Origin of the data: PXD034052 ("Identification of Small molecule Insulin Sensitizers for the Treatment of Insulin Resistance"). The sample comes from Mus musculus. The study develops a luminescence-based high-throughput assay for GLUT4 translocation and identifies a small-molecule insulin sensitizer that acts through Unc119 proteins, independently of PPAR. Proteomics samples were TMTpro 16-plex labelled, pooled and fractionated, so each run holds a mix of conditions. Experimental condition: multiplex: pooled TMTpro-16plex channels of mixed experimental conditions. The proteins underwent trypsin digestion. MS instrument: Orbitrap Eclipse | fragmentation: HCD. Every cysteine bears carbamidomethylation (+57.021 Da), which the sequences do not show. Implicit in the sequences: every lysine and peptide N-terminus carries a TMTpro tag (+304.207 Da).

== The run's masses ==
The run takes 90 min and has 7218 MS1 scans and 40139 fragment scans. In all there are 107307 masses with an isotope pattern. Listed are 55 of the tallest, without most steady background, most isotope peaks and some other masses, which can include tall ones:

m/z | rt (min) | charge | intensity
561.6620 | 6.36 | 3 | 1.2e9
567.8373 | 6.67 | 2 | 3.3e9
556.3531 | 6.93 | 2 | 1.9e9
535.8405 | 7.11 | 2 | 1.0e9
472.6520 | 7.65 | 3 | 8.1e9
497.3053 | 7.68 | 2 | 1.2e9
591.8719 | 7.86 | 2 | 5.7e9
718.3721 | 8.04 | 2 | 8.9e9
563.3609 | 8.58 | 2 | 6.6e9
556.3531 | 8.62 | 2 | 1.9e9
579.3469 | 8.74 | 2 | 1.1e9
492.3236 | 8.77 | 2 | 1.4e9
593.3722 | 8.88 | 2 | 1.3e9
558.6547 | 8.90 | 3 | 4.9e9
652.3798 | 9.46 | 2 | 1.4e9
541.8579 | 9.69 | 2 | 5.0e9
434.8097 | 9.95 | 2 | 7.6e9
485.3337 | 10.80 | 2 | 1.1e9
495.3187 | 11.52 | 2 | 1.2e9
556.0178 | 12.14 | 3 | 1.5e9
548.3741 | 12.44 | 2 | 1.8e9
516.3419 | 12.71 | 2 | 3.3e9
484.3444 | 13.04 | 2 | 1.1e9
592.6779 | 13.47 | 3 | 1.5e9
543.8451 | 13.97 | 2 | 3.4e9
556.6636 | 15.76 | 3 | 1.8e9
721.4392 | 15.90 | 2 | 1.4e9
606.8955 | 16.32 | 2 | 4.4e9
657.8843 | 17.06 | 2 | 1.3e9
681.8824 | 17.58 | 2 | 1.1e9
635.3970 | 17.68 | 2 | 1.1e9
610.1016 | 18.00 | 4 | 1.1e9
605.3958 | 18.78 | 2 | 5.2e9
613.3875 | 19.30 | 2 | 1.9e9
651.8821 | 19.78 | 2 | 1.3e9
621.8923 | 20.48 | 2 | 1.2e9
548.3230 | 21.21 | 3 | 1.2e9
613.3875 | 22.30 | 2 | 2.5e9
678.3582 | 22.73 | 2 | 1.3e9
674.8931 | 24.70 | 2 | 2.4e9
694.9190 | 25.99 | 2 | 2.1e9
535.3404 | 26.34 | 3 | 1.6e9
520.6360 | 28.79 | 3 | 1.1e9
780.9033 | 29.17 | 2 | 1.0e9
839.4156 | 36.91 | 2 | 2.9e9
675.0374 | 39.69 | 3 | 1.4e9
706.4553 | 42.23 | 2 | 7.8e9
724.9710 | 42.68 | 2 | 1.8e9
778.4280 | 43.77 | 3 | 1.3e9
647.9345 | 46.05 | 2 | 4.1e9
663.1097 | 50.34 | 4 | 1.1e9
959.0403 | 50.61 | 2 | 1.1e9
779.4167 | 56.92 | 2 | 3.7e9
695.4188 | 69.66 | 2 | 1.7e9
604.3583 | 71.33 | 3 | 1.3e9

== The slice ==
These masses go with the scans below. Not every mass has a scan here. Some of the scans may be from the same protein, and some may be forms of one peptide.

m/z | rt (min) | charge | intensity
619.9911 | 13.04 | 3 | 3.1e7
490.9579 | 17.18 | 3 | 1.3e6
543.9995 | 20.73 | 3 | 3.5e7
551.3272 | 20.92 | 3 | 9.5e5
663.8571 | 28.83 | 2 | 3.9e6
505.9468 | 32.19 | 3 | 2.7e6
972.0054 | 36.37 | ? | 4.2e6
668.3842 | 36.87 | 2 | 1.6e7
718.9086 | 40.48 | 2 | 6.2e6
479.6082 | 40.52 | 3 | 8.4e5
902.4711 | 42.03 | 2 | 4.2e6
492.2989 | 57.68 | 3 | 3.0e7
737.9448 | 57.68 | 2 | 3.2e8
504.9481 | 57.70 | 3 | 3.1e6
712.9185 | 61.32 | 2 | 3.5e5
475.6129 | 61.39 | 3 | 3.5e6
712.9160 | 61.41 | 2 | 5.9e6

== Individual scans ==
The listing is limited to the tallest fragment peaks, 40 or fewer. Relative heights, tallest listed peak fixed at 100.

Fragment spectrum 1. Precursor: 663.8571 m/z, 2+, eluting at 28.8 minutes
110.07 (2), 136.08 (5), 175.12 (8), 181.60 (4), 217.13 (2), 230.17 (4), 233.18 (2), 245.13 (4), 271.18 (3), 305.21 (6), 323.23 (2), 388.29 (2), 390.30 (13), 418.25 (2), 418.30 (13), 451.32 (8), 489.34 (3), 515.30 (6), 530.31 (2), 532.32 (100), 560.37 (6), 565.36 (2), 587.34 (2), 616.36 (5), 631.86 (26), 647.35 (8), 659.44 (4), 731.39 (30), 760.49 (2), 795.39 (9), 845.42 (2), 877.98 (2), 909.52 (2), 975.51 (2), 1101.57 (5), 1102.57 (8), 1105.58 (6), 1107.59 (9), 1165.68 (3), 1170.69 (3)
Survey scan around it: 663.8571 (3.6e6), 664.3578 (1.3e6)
Rank 1: IM(ox)DDPFIR, probability 98%
Fragment matches:
110.07 2 none
136.08 5 none
175.12 8 y1
181.60 4 none
217.13 2 PF-CO internal
230.17 4 none
233.18 2 none
245.13 4 PF internal
271.18 3 y2-NH3
305.21 6 intact tag
323.23 2 none
388.29 2 none
390.30 13 a1
418.25 2 y3-NH3
418.30 13 b1
451.32 8 none
489.34 3 none
515.30 6 y4-NH3
530.31 2 none
532.32 100 y4
560.37 6 none
565.36 2 none
587.34 2 none
616.36 5 b3-CH4SO
631.86 26 precursor-CH4SO^2+
647.35 8 y5
659.44 4 none
731.39 30 b4-CH4SO
760.49 2 none
795.39 9 b4
845.42 2 y7-CH4SO
877.98 2 none
909.52 2 none
975.51 2 b6-CH4SO
1101.57 5 none
1102.57 8 none
1105.58 6 none
1107.59 9 none
1165.68 3 none
1170.69 3 none

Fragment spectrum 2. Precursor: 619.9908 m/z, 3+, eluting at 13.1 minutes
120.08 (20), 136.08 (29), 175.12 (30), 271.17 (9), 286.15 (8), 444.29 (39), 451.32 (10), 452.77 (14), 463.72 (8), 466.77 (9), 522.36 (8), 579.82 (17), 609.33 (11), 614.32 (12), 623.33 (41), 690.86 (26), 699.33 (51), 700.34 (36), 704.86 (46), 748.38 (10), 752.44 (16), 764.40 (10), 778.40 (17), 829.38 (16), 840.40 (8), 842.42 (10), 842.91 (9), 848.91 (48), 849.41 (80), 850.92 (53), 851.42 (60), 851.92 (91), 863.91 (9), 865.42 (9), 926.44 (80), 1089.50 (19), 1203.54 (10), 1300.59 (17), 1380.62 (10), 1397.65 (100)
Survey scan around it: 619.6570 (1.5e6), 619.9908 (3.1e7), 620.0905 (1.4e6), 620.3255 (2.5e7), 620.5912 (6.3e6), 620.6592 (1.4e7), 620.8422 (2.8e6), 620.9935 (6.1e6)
Rank 1: RPPNYPESYFQR, probability 99%
Fragment matches:
120.08 20 imm. F
136.08 29 imm. Y
175.12 30 y1
271.17 9 b2-NH3^2+
286.15 8 y2-NH3
444.29 39 none
451.32 10 none
452.77 14 none
463.72 8 y7^2+
466.77 9 b5^2+
522.36 8 none
579.82 17 b7^2+
609.33 11 none
614.32 12 none
623.33 41 b8^2+
690.86 26 none
699.33 51 y11^2+
700.34 36 y5
704.86 46 b9^2+
748.38 10 none
752.44 16 b4-NH3
764.40 10 none
778.40 17 b10^2+
829.38 16 y6
840.40 8 none
842.42 10 b11^2+
842.91 9 none
848.91 48 none
849.41 80 none
850.92 53 none
851.42 60 none
851.92 91 none
863.91 9 none
865.42 9 none
926.44 80 y7
1089.50 19 y8
1203.54 10 y9
1300.59 17 y10
1380.62 10 y11-NH3
1397.65 100 y11

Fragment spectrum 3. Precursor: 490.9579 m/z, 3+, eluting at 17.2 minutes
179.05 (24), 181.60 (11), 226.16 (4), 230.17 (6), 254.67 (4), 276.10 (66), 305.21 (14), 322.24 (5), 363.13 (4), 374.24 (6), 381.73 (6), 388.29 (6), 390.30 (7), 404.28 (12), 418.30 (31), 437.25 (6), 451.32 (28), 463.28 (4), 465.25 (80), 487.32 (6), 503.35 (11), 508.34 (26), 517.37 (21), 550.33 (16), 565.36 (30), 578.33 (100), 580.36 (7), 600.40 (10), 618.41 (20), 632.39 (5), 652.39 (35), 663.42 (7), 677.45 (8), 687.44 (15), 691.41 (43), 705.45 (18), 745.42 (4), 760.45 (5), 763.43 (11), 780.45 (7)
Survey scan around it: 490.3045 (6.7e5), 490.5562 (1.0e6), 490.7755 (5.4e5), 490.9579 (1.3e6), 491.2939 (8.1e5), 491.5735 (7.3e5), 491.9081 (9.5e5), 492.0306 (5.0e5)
Rank 1: CLLQSGGK, probability 99%
Fragment matches:
179.05 24 none
181.60 11 none
226.16 4 y1^2+
230.17 6 none
254.67 4 y2^2+
276.10 66 none
305.21 14 intact tag
322.24 5 none
363.13 4 none
374.24 6 none
381.73 6 y5-H2O^2+
388.29 6 none
390.30 7 none
404.28 12 none
418.30 31 none
437.25 6 a1
451.32 28 y1
463.28 4 none
465.25 80 b1
487.32 6 none
503.35 11 none
508.34 26 y2
517.37 21 none
550.33 16 a2
565.36 30 y3
578.33 100 b2
580.36 7 none
600.40 10 none
618.41 20 none
632.39 5 none
652.39 35 y4
663.42 7 a3
677.45 8 none
687.44 15 none
691.41 43 b3
705.45 18 none
745.42 4 none
760.45 5 none
763.43 11 y5-NH3
780.45 7 y5

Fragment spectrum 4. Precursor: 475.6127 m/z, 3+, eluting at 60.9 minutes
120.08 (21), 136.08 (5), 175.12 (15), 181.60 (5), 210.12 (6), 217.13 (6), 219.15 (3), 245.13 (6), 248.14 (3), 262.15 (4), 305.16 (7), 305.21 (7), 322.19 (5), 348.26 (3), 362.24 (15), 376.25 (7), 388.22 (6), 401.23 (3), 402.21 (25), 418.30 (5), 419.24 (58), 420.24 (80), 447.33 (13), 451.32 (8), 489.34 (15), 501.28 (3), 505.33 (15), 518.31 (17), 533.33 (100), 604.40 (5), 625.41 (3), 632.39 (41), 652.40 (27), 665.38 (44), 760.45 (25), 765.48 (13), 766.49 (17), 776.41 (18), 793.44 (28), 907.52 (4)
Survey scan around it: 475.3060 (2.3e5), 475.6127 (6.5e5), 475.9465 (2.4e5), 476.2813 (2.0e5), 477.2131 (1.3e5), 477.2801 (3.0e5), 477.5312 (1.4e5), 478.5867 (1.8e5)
Rank 1: DIVQFVPFR, probability 99%
Fragment matches:
120.08 21 imm. F
136.08 5 none
175.12 15 y1
181.60 5 none
210.12 6 y3^2+
217.13 6 PF-CO internal
219.15 3 none
245.13 6 PF internal
248.14 3 none
262.15 4 none
305.16 7 y2-NH3
305.21 7 intact tag
322.19 5 y2
348.26 3 none
362.24 15 none
376.25 7 none
388.22 6 none
401.23 3 y3-H2O
402.21 25 y3-NH3
418.30 5 none
419.24 58 y3
420.24 80 b1
447.33 13 none
451.32 8 none
489.34 15 none
501.28 3 y4-NH3
505.33 15 a2
518.31 17 y4
533.33 100 b2
604.40 5 a3
625.41 3 none
632.39 41 b3
652.40 27 none
665.38 44 y5
760.45 25 b4
765.48 13 none
766.49 17 none
776.41 18 y6-NH3
793.44 28 y6
907.52 4 b5

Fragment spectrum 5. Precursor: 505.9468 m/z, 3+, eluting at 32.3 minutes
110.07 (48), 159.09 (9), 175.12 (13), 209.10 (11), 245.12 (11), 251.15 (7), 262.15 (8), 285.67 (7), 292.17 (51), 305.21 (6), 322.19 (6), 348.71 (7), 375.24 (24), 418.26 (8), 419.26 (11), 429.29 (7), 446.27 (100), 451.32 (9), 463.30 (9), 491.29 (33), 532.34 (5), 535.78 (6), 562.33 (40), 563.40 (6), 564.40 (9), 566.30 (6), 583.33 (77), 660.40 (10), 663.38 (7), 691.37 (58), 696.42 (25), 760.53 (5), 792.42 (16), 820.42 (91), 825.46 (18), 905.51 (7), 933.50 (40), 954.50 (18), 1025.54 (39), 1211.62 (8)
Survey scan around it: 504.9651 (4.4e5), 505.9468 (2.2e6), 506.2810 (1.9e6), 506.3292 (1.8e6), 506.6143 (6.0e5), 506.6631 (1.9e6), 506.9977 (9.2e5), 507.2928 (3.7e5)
Rank 1: WAEELHALSR, probability 99%
Fragment matches:
110.07 48 imm. H
159.09 9 imm. W
175.12 13 y1
209.10 11 HA internal
245.12 11 y2-NH3
251.15 7 LH internal
262.15 8 y2
285.67 7 none
292.17 51 y5^2+
305.21 6 intact tag
322.19 6 LHA internal
348.71 7 y6^2+
375.24 24 y3
418.26 8 none
419.26 11 none
429.29 7 none
446.27 100 y4
451.32 9 none
463.30 9 a1
491.29 33 b1
532.34 5 none
535.78 6 b6^2+
562.33 40 b2
563.40 6 none
564.40 9 none
566.30 6 y5-NH3
583.33 77 y5
660.40 10 none
663.38 7 a3
691.37 58 b3
696.42 25 y6
760.53 5 none
792.42 16 a4
820.42 91 b4
825.46 18 y7
905.51 7 a5
933.50 40 b5
954.50 18 y8
1025.54 39 y9
1211.62 8 none

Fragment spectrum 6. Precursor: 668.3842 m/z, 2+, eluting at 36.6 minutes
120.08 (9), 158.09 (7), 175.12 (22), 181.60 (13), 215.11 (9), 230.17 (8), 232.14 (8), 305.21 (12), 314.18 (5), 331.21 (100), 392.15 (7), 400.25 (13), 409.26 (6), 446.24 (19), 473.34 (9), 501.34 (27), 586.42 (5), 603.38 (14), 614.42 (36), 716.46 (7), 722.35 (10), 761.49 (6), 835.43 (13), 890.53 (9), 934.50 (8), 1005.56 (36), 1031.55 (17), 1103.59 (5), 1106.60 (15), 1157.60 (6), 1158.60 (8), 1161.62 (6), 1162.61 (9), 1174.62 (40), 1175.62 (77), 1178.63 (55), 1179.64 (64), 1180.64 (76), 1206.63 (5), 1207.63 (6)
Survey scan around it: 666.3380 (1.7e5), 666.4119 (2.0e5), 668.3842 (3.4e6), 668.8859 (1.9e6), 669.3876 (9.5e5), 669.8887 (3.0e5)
Rank 1: PVIFEDVGR, probability 99%
Fragment matches:
120.08 9 imm. F
158.09 7 y1-NH3
175.12 22 y1
181.60 13 none
215.11 9 y2-NH3
230.17 8 none
232.14 8 y2
305.21 12 intact tag
314.18 5 y3-NH3
331.21 100 y3
392.15 7 FED internal
400.25 13 none
409.26 6 none
446.24 19 y4
473.34 9 a2
501.34 27 b2
586.42 5 a3
603.38 14 none
614.42 36 b3
716.46 7 none
722.35 10 y6
761.49 6 b4
835.43 13 y7
890.53 9 b5
934.50 8 y8
1005.56 36 b6
1031.55 17 none
1103.59 5 none
1106.60 15 none
1157.60 6 none
1158.60 8 none
1161.62 6 none
1162.61 9 none
1174.62 40 none
1175.62 77 none
1178.63 55 none
1179.64 64 none
1180.64 76 none
1206.63 5 none
1207.63 6 none

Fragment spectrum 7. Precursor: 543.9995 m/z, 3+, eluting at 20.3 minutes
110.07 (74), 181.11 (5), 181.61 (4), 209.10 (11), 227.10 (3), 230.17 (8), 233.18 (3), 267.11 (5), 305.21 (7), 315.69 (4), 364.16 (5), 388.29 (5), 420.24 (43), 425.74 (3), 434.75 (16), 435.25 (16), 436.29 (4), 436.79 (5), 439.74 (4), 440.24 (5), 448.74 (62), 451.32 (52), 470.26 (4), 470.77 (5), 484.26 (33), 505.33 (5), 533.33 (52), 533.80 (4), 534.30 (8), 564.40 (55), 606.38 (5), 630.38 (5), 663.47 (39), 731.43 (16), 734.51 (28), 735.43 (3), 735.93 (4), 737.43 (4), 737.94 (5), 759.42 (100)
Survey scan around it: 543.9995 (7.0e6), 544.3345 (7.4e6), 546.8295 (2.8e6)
Rank 1: DLPEHAVLK, probability 99%
Fragment matches:
110.07 74 imm. H
181.11 5 HA-CO internal
181.61 4 none
209.10 11 HA internal
227.10 3 PE internal
230.17 8 none
233.18 3 none
267.11 5 EH internal
305.21 7 intact tag
315.69 4 none
364.16 5 PEH internal
388.29 5 none
420.24 43 b1
425.74 3 none
434.75 16 none
435.25 16 none
436.29 4 y5^2+
436.79 5 none
439.74 4 b5-H2O^2+
440.24 5 none
448.74 62 b5^2+
451.32 52 y1
470.26 4 none
470.77 5 none
484.26 33 b6^2+
505.33 5 a2
533.33 52 b2
533.80 4 b7^2+
534.30 8 none
564.40 55 y2
606.38 5 none
630.38 5 b3
663.47 39 y3
731.43 16 a4
734.51 28 y4
735.43 3 none
735.93 4 none
737.43 4 none
737.94 5 none
759.42 100 b4

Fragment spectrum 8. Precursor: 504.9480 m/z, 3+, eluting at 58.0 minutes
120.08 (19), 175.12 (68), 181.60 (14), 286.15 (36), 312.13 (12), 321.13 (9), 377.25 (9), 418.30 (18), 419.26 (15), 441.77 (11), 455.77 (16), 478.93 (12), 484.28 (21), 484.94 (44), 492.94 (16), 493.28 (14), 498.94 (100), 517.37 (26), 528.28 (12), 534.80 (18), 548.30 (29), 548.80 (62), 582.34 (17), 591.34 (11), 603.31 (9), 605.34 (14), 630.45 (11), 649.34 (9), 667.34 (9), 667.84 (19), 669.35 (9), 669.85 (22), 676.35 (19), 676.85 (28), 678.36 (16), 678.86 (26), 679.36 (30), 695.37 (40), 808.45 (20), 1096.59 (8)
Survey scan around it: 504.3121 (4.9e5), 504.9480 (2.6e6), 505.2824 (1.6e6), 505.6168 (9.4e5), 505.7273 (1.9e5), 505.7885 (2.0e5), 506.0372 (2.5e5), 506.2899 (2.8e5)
Rank 1: LVILEGELER with a calcium ion in place of two protons (+37.947 Da) (unlocalised), probability 90%
Fragment matches:
120.08 19 none
175.12 68 y1
181.60 14 none
286.15 36 y2-H2O
312.13 12 none
321.13 9 none
377.25 9 none
418.30 18 b1
419.26 15 none
441.77 11 none
455.77 16 none
478.93 12 none
484.28 21 none
484.94 44 none
492.94 16 none
493.28 14 none
498.94 100 precursor-H2O^3+
517.37 26 b2
528.28 12 y4-H2O
534.80 18 none
548.30 29 none
548.80 62 none
582.34 17 none
591.34 11 none
603.31 9 y5
605.34 14 none
630.45 11 b3
649.34 9 none
667.34 9 none
667.84 19 none
669.35 9 none
669.85 22 none
676.35 19 none
676.85 28 none
678.36 16 none
678.86 26 none
679.36 30 none
695.37 40 none
808.45 20 none
1096.59 8 b7

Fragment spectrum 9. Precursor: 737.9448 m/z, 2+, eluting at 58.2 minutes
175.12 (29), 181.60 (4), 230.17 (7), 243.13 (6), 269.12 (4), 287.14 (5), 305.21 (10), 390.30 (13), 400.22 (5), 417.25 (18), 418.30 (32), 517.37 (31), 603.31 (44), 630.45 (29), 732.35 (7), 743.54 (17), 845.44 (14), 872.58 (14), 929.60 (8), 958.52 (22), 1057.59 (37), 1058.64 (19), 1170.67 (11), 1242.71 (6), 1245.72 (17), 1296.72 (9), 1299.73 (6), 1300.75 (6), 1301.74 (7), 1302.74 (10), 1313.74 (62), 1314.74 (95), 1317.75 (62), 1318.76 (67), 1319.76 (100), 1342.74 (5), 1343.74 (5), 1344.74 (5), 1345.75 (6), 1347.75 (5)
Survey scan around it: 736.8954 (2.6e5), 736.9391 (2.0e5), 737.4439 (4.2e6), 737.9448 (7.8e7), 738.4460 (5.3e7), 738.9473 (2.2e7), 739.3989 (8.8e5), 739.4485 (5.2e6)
Relative to scan 8, the neutral mass is about 37.95 Da lighter. Shared peaks include scan 8's b1, b2, b3, y1 and y5. Moved by the same mass: that scan's b7 to 1058.64.
Rank 1: LVILEGELER, probability 99%
Fragment matches:
175.12 29 y1
181.60 4 none
230.17 7 none
243.13 6 LE internal
269.12 4 none
287.14 5 y2-NH3
305.21 10 intact tag
390.30 13 a1
400.22 5 y3-NH3
417.25 18 y3
418.30 32 b1
517.37 31 b2
603.31 44 y5
630.45 29 b3
732.35 7 y6
743.54 17 b4
845.44 14 y7
872.58 14 b5
929.60 8 b6
958.52 22 y8
1057.59 37 y9
1058.64 19 b7
1170.67 11 none
1242.71 6 none
1245.72 17 none
1296.72 9 none
1299.73 6 none
1300.75 6 none
1301.74 7 none
1302.74 10 none
1313.74 62 none
1314.74 95 none
1317.75 62 none
1318.76 67 none
1319.76 100 none
1342.74 5 none
1343.74 5 none
1344.74 5 none
1345.75 6 none
1347.75 5 none

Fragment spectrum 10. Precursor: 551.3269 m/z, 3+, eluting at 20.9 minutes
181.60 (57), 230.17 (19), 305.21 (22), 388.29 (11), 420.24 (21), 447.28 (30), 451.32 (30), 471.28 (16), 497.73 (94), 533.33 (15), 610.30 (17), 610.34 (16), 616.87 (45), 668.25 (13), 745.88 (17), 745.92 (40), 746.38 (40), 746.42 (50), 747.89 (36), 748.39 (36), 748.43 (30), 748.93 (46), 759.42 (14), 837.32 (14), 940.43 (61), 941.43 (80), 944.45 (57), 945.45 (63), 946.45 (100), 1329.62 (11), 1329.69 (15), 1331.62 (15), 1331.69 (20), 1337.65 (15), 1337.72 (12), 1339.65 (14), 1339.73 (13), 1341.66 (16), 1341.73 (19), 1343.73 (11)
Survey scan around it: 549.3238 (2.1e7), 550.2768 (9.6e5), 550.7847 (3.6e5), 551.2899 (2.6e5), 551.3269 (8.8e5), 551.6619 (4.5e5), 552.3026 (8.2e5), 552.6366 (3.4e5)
Rank 1: unassigned

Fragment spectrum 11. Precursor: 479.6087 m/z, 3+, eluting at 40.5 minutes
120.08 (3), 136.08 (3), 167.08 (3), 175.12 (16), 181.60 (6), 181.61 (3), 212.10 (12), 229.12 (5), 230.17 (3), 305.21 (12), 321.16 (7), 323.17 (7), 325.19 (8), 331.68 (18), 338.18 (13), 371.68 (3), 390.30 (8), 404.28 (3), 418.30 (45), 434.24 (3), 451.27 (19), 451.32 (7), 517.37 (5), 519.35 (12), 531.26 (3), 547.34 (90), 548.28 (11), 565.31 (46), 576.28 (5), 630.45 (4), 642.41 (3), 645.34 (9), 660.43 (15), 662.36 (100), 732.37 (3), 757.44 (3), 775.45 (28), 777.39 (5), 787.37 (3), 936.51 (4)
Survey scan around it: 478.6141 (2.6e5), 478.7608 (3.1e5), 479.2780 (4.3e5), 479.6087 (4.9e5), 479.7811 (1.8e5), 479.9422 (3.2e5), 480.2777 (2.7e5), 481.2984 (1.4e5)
Rank 1: LELDPNLYR, probability 99%
Fragment matches:
120.08 3 none
136.08 3 imm. Y
167.08 3 none
175.12 16 y1
181.60 6 none
181.61 3 none
212.10 12 PN internal
229.12 5 LD internal
230.17 3 none
305.21 12 intact tag
321.16 7 y2-NH3
323.17 7 y5-NH3^2+
325.19 8 PNL internal
331.68 18 y5^2+
338.18 13 y2
371.68 3 none
390.30 8 a1
404.28 3 none
418.30 45 b1
434.24 3 y3-NH3
451.27 19 y3
451.32 7 none
517.37 5 none
519.35 12 a2
531.26 3 none
547.34 90 b2
548.28 11 y4-NH3
565.31 46 y4
576.28 5 none
630.45 4 none
642.41 3 b3-H2O
645.34 9 y5-NH3
660.43 15 b3
662.36 100 y5
732.37 3 none
757.44 3 b4-H2O
775.45 28 b4
777.39 5 y6
787.37 3 none
936.51 4 none

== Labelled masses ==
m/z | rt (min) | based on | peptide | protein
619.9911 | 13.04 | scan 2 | RPPNYPESYFQR | Washc5
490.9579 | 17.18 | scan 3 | CLLQSGGK | Prmt9
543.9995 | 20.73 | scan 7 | DLPEHAVLK | Hnrnpu
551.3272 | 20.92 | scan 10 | not assigned | -
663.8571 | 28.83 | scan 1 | IM(ox)DDPFIR | Cops2
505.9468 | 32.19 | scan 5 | WAEELHALSR | Prmt9
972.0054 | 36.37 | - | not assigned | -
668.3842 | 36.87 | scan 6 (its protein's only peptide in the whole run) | PVIFEDVGR | Pmpca (rests on one peptide)
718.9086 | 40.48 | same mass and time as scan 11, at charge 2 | LELDPNLYR | Myh10 (or a close relative)
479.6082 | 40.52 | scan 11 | LELDPNLYR | Myh10 (or a close relative)
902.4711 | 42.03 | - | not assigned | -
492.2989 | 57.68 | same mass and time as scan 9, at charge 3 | LVILEGELER | Tpm2
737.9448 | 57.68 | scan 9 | LVILEGELER | Tpm2
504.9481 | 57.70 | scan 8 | LVILEGELER + a calcium ion in place of two protons (+37.947 Da) (site open) | Tpm2
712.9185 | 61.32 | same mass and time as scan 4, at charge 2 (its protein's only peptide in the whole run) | DIVQFVPFR | Cpne3 (or a close relative) (rests on one peptide)
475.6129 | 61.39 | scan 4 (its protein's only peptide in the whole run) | DIVQFVPFR | Cpne3 (or a close relative) (rests on one peptide)
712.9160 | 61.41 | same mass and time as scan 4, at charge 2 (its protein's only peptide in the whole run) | DIVQFVPFR | Cpne3 (or a close relative) (rests on one peptide)

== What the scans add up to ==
- Scans 3 and 5: 2 peptides of Protein arginine N-methyltransferase 9 (Prmt9, Q3U3W5). These scans cover residues 73-82 and 684-691 of its 846 residues.